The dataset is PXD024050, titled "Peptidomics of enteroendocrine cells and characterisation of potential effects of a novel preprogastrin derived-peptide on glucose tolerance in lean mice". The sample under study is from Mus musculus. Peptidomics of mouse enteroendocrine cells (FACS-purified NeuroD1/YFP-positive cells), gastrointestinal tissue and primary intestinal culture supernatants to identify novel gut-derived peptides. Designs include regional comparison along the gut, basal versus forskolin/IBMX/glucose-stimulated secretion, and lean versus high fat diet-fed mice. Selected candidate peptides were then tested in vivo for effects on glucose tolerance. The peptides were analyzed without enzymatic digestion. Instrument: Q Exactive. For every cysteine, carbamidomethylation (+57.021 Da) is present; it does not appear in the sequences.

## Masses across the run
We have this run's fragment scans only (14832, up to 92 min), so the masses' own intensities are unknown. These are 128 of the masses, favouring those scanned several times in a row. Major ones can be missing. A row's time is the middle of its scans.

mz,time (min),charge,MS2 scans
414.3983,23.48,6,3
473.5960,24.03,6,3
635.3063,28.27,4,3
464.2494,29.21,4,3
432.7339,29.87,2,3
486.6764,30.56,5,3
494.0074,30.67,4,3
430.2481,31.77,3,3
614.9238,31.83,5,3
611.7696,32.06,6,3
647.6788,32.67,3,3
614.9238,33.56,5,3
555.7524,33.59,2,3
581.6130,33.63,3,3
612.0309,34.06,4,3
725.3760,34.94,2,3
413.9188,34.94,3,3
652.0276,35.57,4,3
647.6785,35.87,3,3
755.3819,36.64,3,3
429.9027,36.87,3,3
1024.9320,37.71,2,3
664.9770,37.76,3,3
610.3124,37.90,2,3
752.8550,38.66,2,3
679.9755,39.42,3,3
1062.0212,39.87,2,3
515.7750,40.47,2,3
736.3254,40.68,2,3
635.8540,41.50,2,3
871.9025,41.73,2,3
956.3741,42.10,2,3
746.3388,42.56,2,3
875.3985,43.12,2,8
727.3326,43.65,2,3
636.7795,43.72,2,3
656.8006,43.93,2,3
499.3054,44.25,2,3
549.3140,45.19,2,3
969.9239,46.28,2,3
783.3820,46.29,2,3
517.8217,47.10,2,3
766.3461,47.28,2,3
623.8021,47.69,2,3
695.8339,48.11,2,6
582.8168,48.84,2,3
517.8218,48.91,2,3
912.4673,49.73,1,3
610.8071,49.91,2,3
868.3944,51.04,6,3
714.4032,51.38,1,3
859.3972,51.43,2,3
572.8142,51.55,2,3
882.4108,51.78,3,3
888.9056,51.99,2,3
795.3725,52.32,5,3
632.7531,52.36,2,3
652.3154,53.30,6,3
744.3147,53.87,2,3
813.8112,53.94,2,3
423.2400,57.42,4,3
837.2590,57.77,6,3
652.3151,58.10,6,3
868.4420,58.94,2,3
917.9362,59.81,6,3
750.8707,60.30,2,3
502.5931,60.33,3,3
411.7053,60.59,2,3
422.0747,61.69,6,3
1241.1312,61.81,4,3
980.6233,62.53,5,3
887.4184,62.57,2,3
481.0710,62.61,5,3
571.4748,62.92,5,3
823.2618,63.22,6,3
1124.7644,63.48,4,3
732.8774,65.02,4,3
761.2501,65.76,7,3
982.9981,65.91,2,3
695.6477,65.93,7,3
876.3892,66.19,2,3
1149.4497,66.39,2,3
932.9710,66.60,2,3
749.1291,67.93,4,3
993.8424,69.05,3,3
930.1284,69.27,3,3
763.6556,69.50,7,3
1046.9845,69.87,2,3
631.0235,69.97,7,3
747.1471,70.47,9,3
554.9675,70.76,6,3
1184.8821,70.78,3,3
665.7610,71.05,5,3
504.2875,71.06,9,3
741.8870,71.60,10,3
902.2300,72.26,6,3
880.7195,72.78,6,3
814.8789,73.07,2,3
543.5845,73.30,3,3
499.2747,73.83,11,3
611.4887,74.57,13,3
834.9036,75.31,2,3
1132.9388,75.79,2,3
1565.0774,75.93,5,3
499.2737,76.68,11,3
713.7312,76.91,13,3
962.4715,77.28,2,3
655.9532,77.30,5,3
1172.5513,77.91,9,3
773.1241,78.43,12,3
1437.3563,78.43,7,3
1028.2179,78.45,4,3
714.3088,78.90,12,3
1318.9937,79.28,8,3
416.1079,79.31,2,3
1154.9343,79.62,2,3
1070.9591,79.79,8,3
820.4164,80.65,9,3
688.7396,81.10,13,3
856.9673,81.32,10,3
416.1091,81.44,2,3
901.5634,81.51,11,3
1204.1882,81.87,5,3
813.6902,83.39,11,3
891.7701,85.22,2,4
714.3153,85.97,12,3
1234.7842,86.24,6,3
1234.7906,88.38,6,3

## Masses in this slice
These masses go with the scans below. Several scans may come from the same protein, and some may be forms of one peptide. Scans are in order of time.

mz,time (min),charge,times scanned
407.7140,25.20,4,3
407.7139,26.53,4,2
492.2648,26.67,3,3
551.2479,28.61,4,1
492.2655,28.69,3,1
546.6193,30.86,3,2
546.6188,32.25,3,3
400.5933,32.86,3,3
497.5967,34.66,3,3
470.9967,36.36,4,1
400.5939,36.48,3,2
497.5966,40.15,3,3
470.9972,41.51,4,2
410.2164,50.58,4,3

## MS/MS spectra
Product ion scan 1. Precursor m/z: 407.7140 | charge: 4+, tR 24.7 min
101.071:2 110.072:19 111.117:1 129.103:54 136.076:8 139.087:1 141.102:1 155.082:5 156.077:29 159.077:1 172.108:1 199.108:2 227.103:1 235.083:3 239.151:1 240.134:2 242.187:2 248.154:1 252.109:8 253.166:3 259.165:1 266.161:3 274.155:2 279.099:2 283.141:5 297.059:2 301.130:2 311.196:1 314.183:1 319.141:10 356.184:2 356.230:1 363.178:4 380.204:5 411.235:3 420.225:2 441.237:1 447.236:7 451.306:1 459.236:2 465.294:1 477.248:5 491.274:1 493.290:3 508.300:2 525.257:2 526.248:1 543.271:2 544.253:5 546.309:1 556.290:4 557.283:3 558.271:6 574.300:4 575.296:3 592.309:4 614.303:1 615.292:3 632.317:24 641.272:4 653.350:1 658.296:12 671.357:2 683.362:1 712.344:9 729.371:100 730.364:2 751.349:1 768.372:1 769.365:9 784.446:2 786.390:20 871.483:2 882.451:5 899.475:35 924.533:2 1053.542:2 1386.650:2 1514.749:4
Labelled peaks: y6 = 729.371 | b7 = 899.475 | y1 = 156.077 | y5 = 632.317 | immonium H = 110.072 | y2 = 319.141 | y6-NH3 = 712.344 | int(NH) = 252.109 | immonium Y = 136.076 | y3 = 447.236 | y4-NH3 = 558.271 | int(KNH) = 380.204 | b7-NH3 = 882.451 | int(GQKY) = 477.248 | int(PGQ) = 283.141 | int(HKYD) = 544.253 | int(PG) = 155.082 | int(PGQKY) = 574.300 | y12 = 1514.749 | int(PGQK) = 411.235 | y5-NH3 = 615.292 | y4 = 575.296 | y4-H2O = 557.283 | b4 = 493.290 | int(HK) = 266.161 | y2-H2O = 301.130 | int(KNHK) = 508.300 | immonium Q = 101.071 | b6 = 784.446 | int(YD) = 279.099 | a7 = 871.483 | b2 = 242.187 | b9 = 1053.542 | y11 = 1386.650 | int(NHKY) = 543.271 | int(QKY) = 420.225 | int(GQK) = 314.183 | a4 = 465.294 | b5²⁺ = 311.196 | b7-H2O²⁺ = 441.237 | b3 = 356.230
Possible peptides: {"LKNHKYDPGQKYH": "very strong"}

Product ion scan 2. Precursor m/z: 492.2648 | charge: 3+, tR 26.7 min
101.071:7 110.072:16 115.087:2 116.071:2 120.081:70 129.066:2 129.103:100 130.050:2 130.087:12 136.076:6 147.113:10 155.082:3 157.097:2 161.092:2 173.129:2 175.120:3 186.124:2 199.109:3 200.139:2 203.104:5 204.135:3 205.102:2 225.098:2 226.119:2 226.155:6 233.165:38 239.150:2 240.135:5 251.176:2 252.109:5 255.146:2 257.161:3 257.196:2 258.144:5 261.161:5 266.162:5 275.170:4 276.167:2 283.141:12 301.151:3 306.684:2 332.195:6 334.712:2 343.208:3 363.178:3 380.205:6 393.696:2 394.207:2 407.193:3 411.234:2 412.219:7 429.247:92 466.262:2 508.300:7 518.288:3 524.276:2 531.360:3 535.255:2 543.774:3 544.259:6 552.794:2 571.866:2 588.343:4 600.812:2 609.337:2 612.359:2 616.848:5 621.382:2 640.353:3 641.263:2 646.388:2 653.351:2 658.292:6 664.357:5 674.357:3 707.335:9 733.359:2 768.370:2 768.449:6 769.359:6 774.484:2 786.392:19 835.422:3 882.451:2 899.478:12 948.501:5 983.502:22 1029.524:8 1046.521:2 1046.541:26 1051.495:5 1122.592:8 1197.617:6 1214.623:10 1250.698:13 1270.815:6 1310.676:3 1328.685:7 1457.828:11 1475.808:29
Labelled peaks: y1-H2O = 129.103 | y4 = 429.247 | immonium F = 120.081 | a2 = 233.165 | b8 = 1046.541 | immonium H = 110.072 | int(PGQ) = 283.141 | y1-NH3 = 130.087 | y10 = 1214.623 | y1 = 147.113 | y6 = 707.335 | b8-NH3 = 1029.524 | b11 = 1328.685 | y4-NH3 = 412.219 | int(KNHK) = 508.300 | immonium Q = 101.071 | y10-NH3 = 1197.617 | immonium Y = 136.076 | b6 = 768.449 | y3 = 332.195 | int(KNH) = 380.205 | int(HK) = 266.162 | y11²⁺ = 664.357 | int(NH) = 252.109 | b2 = 261.161 | y2-NH3 = 258.144 | y2 = 275.170 | int(PG) = 155.082 | b11-H2O = 1310.676 | b5 = 640.353 | y2-H2O = 257.161 | y7 = 835.422 | int(KYD) = 407.193 | y9²⁺ = 543.774 | b10²⁺ = 600.812 | b3-H2O²⁺ = 186.124 | a5 = 612.359 | y4-H2O = 411.234 | b7²⁺ = 466.262 | y9-NH3²⁺ = 535.255
Possible peptides: {"FLKNHKYDPGQK": "very strong"}

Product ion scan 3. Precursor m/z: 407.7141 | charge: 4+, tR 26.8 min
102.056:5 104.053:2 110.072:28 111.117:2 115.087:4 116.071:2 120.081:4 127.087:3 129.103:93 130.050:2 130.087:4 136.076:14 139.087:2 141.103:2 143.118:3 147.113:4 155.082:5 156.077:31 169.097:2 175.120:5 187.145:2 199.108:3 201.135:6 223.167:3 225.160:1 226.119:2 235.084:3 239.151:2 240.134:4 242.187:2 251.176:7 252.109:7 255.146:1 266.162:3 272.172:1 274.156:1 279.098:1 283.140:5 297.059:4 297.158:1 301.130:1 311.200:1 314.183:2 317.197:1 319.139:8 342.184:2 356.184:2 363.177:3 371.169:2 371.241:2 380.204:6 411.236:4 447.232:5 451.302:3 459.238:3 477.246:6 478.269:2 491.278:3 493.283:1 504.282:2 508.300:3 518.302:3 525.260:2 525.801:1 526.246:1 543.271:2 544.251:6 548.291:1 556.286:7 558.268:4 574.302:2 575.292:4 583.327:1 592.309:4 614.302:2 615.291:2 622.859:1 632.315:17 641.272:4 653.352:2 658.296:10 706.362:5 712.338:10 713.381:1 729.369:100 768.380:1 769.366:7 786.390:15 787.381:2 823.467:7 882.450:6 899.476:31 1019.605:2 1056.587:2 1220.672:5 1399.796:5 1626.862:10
Same precursor as scan 1, but 2 min later. The peaks in common include scan 1's b5²⁺, b7, y1, y2, y3, y4, y5 and y6.
Labelled peaks: y6 = 729.369 | y1 = 156.077 | b7 = 899.476 | immonium H = 110.072 | y5 = 632.315 | immonium Y = 136.076 | y6-NH3 = 712.338 | y2 = 319.139 | int(NH) = 252.109 | int(KNH) = 380.204 | int(GQKY) = 477.246 | int(HKYD) = 544.251 | b7-NH3 = 882.450 | int(PGQ) = 283.140 | int(PG) = 155.082 | y3 = 447.232 | y4 = 575.292 | y4-NH3 = 558.268 | int(PGQK) = 411.236 | int(KNHK) = 508.300 | int(HK) = 266.162 | int(PG-CO) = 127.087 | int(PGQKY) = 574.302 | b2 = 242.187 | int(GQK) = 314.183 | y5-NH3 = 615.291 | int(NHKY) = 543.271 | y2-H2O = 301.130 | b5²⁺ = 311.200 | b2-NH3 = 225.160 | b4 = 493.283 | int(YD) = 279.098
Possible peptides: {"LKNHKYDPGQKYH": "strong"}

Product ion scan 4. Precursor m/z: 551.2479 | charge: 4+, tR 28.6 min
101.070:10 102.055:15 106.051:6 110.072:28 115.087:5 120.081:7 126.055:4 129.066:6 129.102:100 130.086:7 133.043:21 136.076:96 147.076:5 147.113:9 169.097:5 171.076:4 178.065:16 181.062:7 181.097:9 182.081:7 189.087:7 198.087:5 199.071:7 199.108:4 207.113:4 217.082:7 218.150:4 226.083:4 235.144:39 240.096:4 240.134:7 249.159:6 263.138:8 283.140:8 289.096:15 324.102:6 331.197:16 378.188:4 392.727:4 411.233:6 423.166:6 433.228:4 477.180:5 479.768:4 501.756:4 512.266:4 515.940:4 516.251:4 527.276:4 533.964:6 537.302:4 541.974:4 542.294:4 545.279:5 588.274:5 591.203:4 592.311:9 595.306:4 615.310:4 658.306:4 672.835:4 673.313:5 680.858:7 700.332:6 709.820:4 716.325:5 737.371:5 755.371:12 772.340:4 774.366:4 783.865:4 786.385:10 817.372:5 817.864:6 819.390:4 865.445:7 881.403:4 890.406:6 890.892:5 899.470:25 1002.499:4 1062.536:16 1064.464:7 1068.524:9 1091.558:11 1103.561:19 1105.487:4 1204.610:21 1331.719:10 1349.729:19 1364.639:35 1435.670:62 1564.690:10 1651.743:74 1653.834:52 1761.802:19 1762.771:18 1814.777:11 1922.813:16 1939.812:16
Labelled peaks: y1-H2O = 129.102 | immonium Y = 136.076 | y14 = 1651.743 | y12 = 1435.670 | a2 = 235.144 | y11 = 1364.639 | immonium H = 110.072 | y10 = 1204.610 | immonium C(cam) = 133.043 | y15-H2O = 1761.802 | y9 = 1103.561 | y15-NH3 = 1762.771 | y3 = 331.197 | y16 = 1939.812 | y16-NH3 = 1922.813 | immonium E = 102.055 | int(CQ) = 289.096 | y13 = 1564.690 | immonium Q = 101.070 | y1 = 147.113 | b2 = 263.138 | int(SE) = 217.082 | y7 = 865.445 | int(SE-CO) = 189.087 | y1-NH3 = 130.086 | int(SE-H2O) = 199.071 | y15²⁺ = 890.406 | y14-NH3²⁺ = 817.864 | int(YC) = 324.102 | b3 = 423.166 | y14-H2O²⁺ = 817.372 | y8 = 1002.499 | y8²⁺ = 501.756 | y15-H2O²⁺ = 881.403 | y7²⁺ = 433.228 | y12-NH3²⁺ = 709.820
Possible peptides: {"VYCQSEACTTHTRYNPSK": "very strong"}

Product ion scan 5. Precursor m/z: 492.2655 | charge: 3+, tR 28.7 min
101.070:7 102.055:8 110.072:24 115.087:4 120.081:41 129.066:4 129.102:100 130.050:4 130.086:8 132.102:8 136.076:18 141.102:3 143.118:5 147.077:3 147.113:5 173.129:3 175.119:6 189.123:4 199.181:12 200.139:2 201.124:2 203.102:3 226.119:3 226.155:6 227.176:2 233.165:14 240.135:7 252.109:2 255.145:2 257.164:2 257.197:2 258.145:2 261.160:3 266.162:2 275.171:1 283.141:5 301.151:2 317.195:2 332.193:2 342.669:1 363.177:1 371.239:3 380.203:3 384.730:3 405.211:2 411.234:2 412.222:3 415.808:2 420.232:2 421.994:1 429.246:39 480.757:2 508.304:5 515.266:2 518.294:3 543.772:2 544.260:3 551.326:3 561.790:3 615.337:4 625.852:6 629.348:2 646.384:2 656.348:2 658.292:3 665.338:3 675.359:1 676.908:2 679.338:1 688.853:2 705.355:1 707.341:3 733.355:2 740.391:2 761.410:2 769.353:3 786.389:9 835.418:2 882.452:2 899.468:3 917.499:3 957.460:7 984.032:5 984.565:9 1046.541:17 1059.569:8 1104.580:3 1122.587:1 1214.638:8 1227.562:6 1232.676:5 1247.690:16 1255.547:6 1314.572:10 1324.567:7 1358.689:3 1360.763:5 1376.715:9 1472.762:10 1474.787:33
Same precursor as scan 2, but 2 min later. The peaks in common include scan 2's b8, y1, y2, y3, y4, y6, y9²⁺ and y10.
Labelled peaks: y1-H2O = 129.102 | immonium F = 120.081 | y4 = 429.246 | precursor = 1474.787 | immonium H = 110.072 | immonium Y = 136.076 | b8 = 1046.541 | a2 = 233.165 | y1-NH3 = 130.086 | y10 = 1214.638 | immonium Q = 101.070 | int(PGQ) = 283.141 | int(KNHK) = 508.304 | y1 = 147.113 | y6 = 707.341 | b3-H2O = 371.239 | int(KNH) = 380.203 | y4-NH3 = 412.222 | b6²⁺ = 384.730 | b2 = 261.160 | b8-NH3²⁺ = 515.266 | y3 = 332.193 | y9²⁺ = 543.772 | y2-H2O = 257.164 | y4-H2O = 411.234 | y2-NH3 = 258.145 | y2 = 275.171
Possible peptides: {"FLKNHKYDPGQK": "very strong"}

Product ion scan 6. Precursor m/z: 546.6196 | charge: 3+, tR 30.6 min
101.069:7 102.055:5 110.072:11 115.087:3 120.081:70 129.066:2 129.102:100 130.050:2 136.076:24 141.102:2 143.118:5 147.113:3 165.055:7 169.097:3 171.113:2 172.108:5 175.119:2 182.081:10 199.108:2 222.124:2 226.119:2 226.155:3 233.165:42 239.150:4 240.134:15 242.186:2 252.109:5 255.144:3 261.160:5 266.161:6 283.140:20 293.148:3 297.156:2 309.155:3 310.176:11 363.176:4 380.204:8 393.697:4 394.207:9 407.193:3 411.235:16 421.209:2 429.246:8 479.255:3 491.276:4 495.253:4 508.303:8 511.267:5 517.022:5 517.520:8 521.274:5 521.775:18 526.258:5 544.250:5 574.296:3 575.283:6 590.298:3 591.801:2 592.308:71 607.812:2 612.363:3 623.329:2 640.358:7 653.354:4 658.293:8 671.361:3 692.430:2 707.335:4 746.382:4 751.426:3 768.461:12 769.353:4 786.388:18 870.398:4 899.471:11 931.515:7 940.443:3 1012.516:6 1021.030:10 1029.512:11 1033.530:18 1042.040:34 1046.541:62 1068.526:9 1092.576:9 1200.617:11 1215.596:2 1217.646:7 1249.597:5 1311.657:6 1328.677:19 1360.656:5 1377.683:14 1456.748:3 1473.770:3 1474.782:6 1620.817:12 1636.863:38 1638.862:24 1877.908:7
Compared with scan 5, this peptide measures about 163.06 Da heavier. Recurring here: that scan's b2 and b8. Moved by the same mass: that scan's y1 to 310.176 (y2 here), y3 to 495.253 (y4 here), y4 to 592.308 (y5 here), y6 to 870.398 (y7 here), y10 to 1377.683 (y11 here).
Labelled peaks: y5 = 592.308 | immonium F = 120.081 | b8 = 1046.541 | a2 = 233.165 | immonium Y = 136.076 | int(PGQ) = 283.140 | b11 = 1328.677 | int(PGQK) = 411.235 | y11 = 1377.683 | immonium H = 110.072 | b8-NH3 = 1029.512 | b10 = 1200.617 | y2 = 310.176 | y1 = 182.081 | int(KNH) = 380.204 | int(KNHK) = 508.303 | b7 = 931.515 | b5 = 640.358 | immonium Q = 101.069 | y5-NH3 = 575.283 | b11-NH3 = 1311.657 | int(HK) = 266.161 | b2 = 261.160 | y10 = 1249.597 | int(HKYD) = 544.250 | int(NH) = 252.109 | y11-NH3 = 1360.656 | y7 = 870.398 | y4 = 495.253 | y6 = 707.335 | a5 = 612.363 | b6-NH3 = 751.426 | int(KYD) = 407.193 | y2-NH3 = 293.148 | b10-H2O²⁺ = 591.801 | int(LK) = 242.186 | b5-NH3 = 623.329 | y3-NH3 = 421.209
Possible peptides: {"FLKNHKYDPGQKY": "very strong"}

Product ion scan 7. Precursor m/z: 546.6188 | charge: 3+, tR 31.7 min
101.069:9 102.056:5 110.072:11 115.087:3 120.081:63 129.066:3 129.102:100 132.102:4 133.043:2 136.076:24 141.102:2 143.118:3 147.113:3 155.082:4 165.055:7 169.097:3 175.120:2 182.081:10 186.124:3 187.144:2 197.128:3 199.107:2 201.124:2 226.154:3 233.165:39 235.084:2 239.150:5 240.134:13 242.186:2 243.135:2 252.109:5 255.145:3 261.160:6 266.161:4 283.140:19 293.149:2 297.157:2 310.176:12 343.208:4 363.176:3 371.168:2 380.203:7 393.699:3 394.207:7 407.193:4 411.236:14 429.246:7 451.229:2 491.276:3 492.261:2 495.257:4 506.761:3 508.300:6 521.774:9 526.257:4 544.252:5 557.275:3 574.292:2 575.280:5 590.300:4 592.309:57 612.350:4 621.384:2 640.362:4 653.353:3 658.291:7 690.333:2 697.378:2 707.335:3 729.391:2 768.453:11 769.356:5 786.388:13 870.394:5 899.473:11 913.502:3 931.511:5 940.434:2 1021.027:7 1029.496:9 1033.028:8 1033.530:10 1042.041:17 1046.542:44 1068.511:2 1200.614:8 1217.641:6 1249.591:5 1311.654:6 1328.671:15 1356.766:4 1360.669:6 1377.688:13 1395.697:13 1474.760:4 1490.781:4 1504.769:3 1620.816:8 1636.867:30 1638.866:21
The same precursor as scan 6. Recurring here: scan 6's y1, y2, y4, y5, y6, y7, y10 and y11.
Labelled peaks: immonium F = 120.081 | y5 = 592.309 | b8 = 1046.542 | a2 = 233.165 | immonium Y = 136.076 | int(PGQ) = 283.140 | b11 = 1328.671 | int(PGQK) = 411.236 | y11 = 1377.688 | y2 = 310.176 | b6 = 768.453 | immonium H = 110.072 | y1 = 182.081 | b10 = 1200.614 | int(KNH) = 380.203 | b2 = 261.160 | y11-NH3 = 1360.669 | b11-NH3 = 1311.654 | int(KNHK) = 508.300 | y5-NH3 = 575.280 | int(NH) = 252.109 | int(HKYD) = 544.252 | b7 = 931.511 | y10 = 1249.591 | y7 = 870.394 | int(PG) = 155.082 | int(HK) = 266.161 | b5 = 640.362 | y12 = 1490.781 | y4 = 495.257 | int(KYD) = 407.193 | b3-H2O²⁺ = 186.124 | b7-H2O = 913.502 | y6 = 707.335 | y2-NH3 = 293.149 | int(LK) = 242.186
Possible peptides: {"FLKNHKYDPGQKY": "very strong"}

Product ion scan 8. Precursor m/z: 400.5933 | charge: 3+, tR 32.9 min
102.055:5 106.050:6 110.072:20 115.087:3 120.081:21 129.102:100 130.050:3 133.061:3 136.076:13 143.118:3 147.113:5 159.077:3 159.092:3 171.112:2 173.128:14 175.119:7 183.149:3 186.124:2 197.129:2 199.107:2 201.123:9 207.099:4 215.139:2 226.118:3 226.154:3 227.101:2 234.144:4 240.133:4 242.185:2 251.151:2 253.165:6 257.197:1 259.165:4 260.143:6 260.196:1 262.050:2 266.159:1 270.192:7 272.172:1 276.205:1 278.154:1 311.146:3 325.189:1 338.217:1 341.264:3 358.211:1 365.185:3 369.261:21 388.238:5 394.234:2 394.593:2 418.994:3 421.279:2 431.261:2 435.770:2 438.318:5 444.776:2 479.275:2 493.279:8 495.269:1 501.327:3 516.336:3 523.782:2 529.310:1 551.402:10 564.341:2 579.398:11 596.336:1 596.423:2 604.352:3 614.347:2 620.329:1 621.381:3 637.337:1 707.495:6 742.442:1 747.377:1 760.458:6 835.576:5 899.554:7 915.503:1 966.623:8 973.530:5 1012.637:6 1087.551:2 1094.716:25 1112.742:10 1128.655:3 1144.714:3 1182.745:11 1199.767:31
Labelled peaks: precursor = 1199.767 | b9 = 1094.716 | b3 = 369.261 | b5 = 579.398 | a5 = 551.402 | b8 = 966.623 | y4 = 493.279 | b2 = 270.192 | b6 = 707.495 | b2-NH3 = 253.165 | y1 = 106.050 | int(KKM) = 388.238 | b7 = 835.576 | y2 = 234.144 | y5 = 621.381 | y5-NH3 = 604.352 | y3 = 365.185 | a3 = 341.264 | precursor-H2O³⁺ = 394.593
Possible peptides: {"IRVPLKKMKS": "very strong"}

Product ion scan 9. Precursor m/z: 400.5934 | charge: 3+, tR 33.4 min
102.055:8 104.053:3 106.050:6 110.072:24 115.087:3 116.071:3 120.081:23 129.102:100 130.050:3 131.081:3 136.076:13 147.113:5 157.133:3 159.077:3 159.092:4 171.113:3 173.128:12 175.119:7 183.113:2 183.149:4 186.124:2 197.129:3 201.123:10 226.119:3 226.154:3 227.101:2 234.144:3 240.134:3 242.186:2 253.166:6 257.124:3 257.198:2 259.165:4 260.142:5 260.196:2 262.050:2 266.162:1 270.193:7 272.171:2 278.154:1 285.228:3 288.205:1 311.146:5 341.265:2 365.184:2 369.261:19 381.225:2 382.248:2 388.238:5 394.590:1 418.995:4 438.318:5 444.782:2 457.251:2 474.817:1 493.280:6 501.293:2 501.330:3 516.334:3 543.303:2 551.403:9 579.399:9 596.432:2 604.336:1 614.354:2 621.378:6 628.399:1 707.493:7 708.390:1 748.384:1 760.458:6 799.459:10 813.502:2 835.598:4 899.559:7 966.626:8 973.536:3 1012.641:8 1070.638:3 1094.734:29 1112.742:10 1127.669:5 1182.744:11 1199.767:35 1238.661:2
Same precursor as scan 8. Recurring here: scan 8's b6, b8, b9, y1, y2, y3, y4 and y5.
Labelled peaks: precursor = 1199.767 | b9 = 1094.734 | b3 = 369.261 | b5 = 579.399 | a5 = 551.403 | b8 = 966.626 | b6 = 707.493 | b2 = 270.193 | b2-NH3 = 253.166 | y4 = 493.280 | y1 = 106.050 | y5 = 621.378 | int(KKM) = 388.238 | b7 = 835.598 | int(KKMK) = 516.334 | y2 = 234.144 | immonium M = 104.053 | y3 = 365.184 | a3 = 341.265 | y7-H2O = 813.502 | precursor-H2O³⁺ = 394.590 | b8-H2O²⁺ = 474.817
Possible peptides: {"IRVPLKKMKS": "very strong"}

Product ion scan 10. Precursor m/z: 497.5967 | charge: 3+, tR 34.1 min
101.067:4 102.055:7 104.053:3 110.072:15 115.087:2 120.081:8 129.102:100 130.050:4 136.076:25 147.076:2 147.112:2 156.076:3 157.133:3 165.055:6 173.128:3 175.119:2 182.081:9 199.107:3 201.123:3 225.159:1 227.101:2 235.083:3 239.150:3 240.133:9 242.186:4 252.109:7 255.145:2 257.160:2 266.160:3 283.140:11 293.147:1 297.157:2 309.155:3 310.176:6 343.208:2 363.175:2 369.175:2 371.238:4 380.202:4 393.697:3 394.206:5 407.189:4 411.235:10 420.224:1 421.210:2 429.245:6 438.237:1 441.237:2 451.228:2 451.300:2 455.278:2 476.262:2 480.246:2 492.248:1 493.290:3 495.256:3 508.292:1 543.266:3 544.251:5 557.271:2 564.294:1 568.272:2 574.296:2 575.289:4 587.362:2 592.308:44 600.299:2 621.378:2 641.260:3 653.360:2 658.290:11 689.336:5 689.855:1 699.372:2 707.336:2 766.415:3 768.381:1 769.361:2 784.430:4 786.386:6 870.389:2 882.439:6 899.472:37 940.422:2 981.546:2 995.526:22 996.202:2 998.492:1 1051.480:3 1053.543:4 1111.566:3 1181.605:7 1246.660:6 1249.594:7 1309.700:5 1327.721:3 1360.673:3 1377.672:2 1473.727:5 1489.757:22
Compared with scan 1, this peptide measures about 137.06 Da lighter. The peaks in common include that scan's b2, b4, b7 and b9. Shifted by that mass: that scan's y2 to 182.081 (y1 here), y3 to 310.176 (y2 here), y4 to 438.237 (y3 here), y5 to 495.256 (y4 here), y6 to 592.308 (y5 here).
Labelled peaks: y5 = 592.308 | b7 = 899.472 | immonium Y = 136.076 | immonium H = 110.072 | int(PGQ) = 283.140 | int(PGQK) = 411.235 | y1 = 182.081 | b10 = 1181.605 | y10 = 1249.594 | y2 = 310.176 | b7-NH3 = 882.439 | int(HKYD) = 544.251 | b11 = 1309.700 | int(KNH) = 380.202 | b9 = 1053.543 | b2 = 242.186 | int(KYD) = 407.189 | y4 = 495.256 | b4 = 493.290 | int(NHKY) = 543.266 | y11-NH3 = 1360.673 | y2-NH3²⁺ = 147.076 | y3-NH3 = 421.210 | b5 = 621.378 | y6 = 707.336 | b7-H2O²⁺ = 441.237 | b4-NH3 = 476.262 | y3 = 438.237 | b2-NH3 = 225.159 | y8 = 998.492 | y2-NH3 = 293.147 | y3-H2O = 420.224
Possible peptides: {"LKNHKYDPGQKY": "very strong"}

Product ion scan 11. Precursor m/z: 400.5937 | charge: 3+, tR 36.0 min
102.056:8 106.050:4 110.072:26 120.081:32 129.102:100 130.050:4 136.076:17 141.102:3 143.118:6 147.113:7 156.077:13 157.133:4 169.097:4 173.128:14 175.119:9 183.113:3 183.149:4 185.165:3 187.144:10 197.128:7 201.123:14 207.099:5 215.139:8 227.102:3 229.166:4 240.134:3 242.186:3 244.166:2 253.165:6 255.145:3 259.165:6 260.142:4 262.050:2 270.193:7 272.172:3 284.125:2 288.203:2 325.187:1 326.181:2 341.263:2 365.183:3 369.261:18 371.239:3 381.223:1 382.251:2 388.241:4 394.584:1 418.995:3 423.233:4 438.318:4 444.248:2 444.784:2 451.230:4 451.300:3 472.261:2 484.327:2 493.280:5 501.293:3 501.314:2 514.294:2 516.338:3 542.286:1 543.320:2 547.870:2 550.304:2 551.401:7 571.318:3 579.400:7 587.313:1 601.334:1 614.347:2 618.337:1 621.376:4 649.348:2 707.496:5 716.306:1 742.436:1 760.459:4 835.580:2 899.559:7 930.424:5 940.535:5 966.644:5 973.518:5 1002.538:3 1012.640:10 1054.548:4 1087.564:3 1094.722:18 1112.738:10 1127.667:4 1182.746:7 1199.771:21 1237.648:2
The same precursor as scan 9, but 3 min later. Shared peaks include that scan's b6, b7, b8, b9, y1, y3, y4 and y5.
Labelled peaks: precursor = 1199.771 | b3 = 369.261 | b9 = 1094.722 | a5 = 551.401 | b5 = 579.400 | b2 = 270.193 | b2-NH3 = 253.165 | y4 = 493.280 | b6 = 707.496 | b8 = 966.644 | y1 = 106.050 | y5 = 621.376 | y3 = 365.183 | b7 = 835.580 | a3 = 341.263 | b9²⁺ = 547.870 | precursor-H2O³⁺ = 394.584
Possible peptides: {"IRVPLKKMKS": "strong"}

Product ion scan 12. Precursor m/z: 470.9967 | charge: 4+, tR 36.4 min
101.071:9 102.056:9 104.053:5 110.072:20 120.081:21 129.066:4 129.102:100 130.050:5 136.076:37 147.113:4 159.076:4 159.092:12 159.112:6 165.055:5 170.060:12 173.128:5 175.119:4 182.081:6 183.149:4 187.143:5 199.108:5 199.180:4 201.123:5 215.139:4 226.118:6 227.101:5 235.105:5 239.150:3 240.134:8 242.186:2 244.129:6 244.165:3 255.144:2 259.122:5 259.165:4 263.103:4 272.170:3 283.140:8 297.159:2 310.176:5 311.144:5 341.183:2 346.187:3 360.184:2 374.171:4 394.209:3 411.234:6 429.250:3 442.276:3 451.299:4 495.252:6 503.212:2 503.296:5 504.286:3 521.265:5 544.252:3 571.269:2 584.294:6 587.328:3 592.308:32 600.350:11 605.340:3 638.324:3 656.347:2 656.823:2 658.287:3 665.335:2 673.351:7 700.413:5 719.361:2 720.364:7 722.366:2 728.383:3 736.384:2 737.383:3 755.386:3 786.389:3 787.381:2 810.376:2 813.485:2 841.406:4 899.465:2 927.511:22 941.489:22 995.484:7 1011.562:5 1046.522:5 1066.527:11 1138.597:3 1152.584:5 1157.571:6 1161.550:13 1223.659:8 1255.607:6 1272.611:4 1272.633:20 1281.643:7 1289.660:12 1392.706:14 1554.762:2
Against scan 6, the neutral mass is about 243.12 Da heavier. The peaks in common include scan 6's y1, y2, y4 and y5. Shifted by that mass: that scan's b2 to 504.286 (b4 here), b8 to 1289.660 (b10 here).
Labelled peaks: immonium Y = 136.076 | y5 = 592.308 | immonium F = 120.081 | immonium H = 110.072 | b10-NH3 = 1272.633 | b10 = 1289.660 | immonium Q = 101.071 | int(PGQ) = 283.140 | b2-H2O = 226.118 | int(PGQK) = 411.234 | b2 = 244.129 | y1 = 182.081 | y4 = 495.252 | y2 = 310.176 | int(FLKN) = 503.296 | b2-NH3 = 227.101 | b8 = 1011.562 | b3-NH3 = 374.171 | b4 = 504.286 | y12-NH3²⁺ = 737.383 | b13²⁺ = 786.389 | int(HKYD) = 544.252 | b13-NH3 = 1554.762 | b12²⁺ = 722.366
Possible peptides: {"KDFLKNHKYDPGQKY": "very strong"}

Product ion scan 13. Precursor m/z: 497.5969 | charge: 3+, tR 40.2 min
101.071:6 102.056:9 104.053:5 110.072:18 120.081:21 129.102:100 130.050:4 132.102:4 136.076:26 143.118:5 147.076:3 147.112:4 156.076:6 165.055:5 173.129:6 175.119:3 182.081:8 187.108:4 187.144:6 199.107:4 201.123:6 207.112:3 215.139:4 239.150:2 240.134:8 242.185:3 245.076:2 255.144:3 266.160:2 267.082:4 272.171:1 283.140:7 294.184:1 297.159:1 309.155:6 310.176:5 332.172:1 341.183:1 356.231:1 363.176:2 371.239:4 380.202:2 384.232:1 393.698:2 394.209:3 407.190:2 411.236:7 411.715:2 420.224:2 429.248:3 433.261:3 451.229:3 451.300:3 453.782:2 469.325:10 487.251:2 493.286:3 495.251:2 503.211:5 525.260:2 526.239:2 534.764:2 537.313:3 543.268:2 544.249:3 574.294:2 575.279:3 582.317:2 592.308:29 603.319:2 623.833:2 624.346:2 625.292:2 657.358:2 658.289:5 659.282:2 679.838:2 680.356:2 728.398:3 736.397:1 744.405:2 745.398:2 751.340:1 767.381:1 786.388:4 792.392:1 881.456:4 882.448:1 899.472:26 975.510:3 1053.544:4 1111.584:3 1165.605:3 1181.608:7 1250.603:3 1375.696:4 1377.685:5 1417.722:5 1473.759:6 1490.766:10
Same precursor as scan 10, but 6 min later. The peaks in common include scan 10's b4, b7, b9, b10, y1, y2, y4 and y5.
Labelled peaks: y5 = 592.308 | immonium Y = 136.076 | b7 = 899.472 | immonium H = 110.072 | precursor = 1490.766 | y1 = 182.081 | int(PGQ) = 283.140 | b10 = 1181.608 | int(PGQK) = 411.236 | immonium Q = 101.071 | y2 = 310.176 | y11 = 1377.685 | b9 = 1053.544 | b7-H2O = 881.456 | int(HKYD) = 544.249 | y2-NH3²⁺ = 147.076 | b2 = 242.185 | y5-NH3 = 575.279 | b4 = 493.286 | int(KNH) = 380.202 | y4 = 495.251 | int(NHKY) = 543.268 | y10²⁺ = 625.292 | y3-H2O = 420.224 | int(KYD) = 407.190 | b7-NH3 = 882.448 | b3 = 356.231
Possible peptides: {"LKNHKYDPGQKY": "very strong"}

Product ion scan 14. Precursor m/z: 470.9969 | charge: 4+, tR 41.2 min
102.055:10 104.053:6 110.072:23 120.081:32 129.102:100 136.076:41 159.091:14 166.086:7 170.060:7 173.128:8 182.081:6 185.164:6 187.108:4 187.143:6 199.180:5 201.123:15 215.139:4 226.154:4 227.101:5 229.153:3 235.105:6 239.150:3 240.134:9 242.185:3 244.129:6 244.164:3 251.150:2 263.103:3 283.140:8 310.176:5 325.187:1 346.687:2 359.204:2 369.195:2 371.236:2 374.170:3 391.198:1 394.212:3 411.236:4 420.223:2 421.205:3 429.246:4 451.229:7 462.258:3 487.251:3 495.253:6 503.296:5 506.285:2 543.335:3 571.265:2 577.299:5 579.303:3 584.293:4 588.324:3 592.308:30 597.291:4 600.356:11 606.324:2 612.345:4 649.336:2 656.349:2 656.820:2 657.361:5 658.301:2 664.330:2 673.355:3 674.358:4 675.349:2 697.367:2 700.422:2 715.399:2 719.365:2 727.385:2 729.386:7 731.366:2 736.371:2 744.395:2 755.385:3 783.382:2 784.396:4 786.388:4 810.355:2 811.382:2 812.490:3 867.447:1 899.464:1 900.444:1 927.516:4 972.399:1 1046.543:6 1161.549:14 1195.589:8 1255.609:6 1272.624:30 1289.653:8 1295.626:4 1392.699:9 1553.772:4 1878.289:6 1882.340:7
Same precursor as scan 12, but 5 min later. Recurring here: scan 12's b2, b10, b13²⁺, y1, y2, y4 and y5.
Labelled peaks: immonium Y = 136.076 | immonium F = 120.081 | b10-NH3 = 1272.624 | y5 = 592.308 | immonium H = 110.072 | b10 = 1289.653 | int(PGQ) = 283.140 | b6-NH3 = 729.386 | y1 = 182.081 | b2 = 244.129 | y4 = 495.253 | b2-NH3 = 227.101 | int(FLKN) = 503.296 | y2 = 310.176 | int(PGQK) = 411.236 | b13²⁺ = 786.388 | b13-H2O = 1553.772 | b9-NH3²⁺ = 579.303 | b3-NH3 = 374.170 | y3-NH3 = 421.205 | b4-NH3 = 487.251 | b8²⁺ = 506.285 | y3-H2O = 420.223 | b3 = 391.198
Possible peptides: {"KDFLKNHKYDPGQKY": "very strong"}

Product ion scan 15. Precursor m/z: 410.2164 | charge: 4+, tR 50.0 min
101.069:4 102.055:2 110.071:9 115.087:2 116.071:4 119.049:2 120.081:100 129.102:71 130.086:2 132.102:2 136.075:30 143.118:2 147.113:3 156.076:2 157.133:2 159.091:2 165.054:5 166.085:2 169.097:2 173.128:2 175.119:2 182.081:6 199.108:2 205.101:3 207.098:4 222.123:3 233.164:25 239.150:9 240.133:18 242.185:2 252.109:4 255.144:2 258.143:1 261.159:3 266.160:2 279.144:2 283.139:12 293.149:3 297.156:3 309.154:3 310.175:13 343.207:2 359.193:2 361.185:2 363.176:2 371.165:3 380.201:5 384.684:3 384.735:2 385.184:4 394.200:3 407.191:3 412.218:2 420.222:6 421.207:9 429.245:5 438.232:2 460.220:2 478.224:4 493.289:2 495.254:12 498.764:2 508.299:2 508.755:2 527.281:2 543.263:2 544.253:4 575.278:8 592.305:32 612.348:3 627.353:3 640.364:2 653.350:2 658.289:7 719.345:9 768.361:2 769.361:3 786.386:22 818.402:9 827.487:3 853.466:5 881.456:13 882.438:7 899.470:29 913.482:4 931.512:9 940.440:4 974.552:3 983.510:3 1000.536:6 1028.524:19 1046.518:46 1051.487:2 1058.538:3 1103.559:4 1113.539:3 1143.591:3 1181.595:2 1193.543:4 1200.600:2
The same neutral mass as scan 6, at another charge, but 19 min later. The peaks in common include that scan's b2, b7, b10, y1, y2, y4 and y5.
Labelled peaks: immonium F = 120.081 | y5 = 592.305 | immonium Y = 136.075 | a2 = 233.164 | b8-H2O = 1028.524 | y2 = 310.175 | y4 = 495.254 | int(PGQ) = 283.139 | b7 = 931.512 | immonium H = 110.071 | y3-NH3 = 421.207 | y5-NH3 = 575.278 | y1 = 182.081 | y3-H2O = 420.222 | int(KNH) = 380.201 | y4-NH3 = 478.224 | int(HKYD) = 544.253 | b2 = 261.159 | b9 = 1143.591 | int(KYD) = 407.191 | y2-NH3 = 293.149 | y3 = 438.232 | int(LKNH) = 493.289 | b10 = 1200.600 | int(KNHK) = 508.299 | int(NHKY) = 543.263
Possible peptides: {"FLKNHKYDPGQKY": "very strong"}

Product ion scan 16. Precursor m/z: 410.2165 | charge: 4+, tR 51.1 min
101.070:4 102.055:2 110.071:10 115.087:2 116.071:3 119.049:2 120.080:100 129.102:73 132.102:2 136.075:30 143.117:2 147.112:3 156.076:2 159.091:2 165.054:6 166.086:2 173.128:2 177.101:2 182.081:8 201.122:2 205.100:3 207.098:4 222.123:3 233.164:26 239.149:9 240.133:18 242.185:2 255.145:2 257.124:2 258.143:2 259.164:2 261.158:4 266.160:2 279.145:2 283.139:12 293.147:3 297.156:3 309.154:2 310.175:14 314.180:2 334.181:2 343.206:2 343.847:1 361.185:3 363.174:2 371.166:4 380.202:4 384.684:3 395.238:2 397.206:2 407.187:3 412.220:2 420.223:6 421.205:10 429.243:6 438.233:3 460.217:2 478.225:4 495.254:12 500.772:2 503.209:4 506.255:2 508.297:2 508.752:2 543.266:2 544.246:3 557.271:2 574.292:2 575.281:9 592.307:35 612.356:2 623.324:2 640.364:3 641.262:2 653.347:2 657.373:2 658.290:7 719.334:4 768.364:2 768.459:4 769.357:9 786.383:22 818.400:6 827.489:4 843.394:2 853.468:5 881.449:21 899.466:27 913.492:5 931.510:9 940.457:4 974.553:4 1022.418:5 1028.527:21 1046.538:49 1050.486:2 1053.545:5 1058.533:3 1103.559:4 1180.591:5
Same neutral mass as scan 6, at another charge, but 21 min later. Recurring here: scan 6's b2, b7, b8, y1, y2, y4 and y5.
Labelled peaks: immonium F = 120.080 | b8 = 1046.538 | y5 = 592.307 | immonium Y = 136.075 | a2 = 233.164 | b8-H2O = 1028.527 | y2 = 310.175 | int(PGQ) = 283.139 | y4 = 495.254 | immonium H = 110.071 | y3-NH3 = 421.205 | y5-NH3 = 575.281 | b7 = 931.510 | y1 = 182.081 | y3-H2O = 420.223 | immonium Q = 101.070 | int(KNH) = 380.202 | b2 = 261.158 | y4-NH3 = 478.225 | int(HKYD) = 544.246 | y3 = 438.233 | y2-NH3 = 293.147 | int(KNHK) = 508.297 | int(LK) = 242.185 | int(NHKY) = 543.266 | int(HK) = 266.160 | b5-NH3 = 623.324 | int(GQK) = 314.180
Possible peptides: {"FLKNHKYDPGQKY": "very strong"}

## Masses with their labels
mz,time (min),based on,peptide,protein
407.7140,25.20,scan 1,LKNHKYDPGQKYH,Pgc
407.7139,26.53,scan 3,LKNHKYDPGQKYH,Pgc
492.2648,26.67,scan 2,FLKNHKYDPGQK,Pgc
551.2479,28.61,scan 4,VYCQSEACTTHTRYNPSK,Pgc
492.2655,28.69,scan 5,FLKNHKYDPGQK,Pgc
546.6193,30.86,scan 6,FLKNHKYDPGQKY,Pgc
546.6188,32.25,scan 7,FLKNHKYDPGQKY,Pgc
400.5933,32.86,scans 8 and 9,IRVPLKKMKS,Pgc
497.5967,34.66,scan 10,LKNHKYDPGQKY,Pgc
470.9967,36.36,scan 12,KDFLKNHKYDPGQKY,Pgc
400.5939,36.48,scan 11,IRVPLKKMKS,Pgc
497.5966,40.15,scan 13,LKNHKYDPGQKY,Pgc
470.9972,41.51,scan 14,KDFLKNHKYDPGQKY,Pgc
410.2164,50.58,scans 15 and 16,FLKNHKYDPGQKY,Pgc

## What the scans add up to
- Scans 1, 2, 3, 4, 5, 6, 7, 8, 9, 10, 11, 12, 13, 14, 15 and 16: 7 peptides of Gastricsin (Pgc, Q9D7R7). These scans cover residues 19-28, 40-55 and 105-122 of its 392 residues.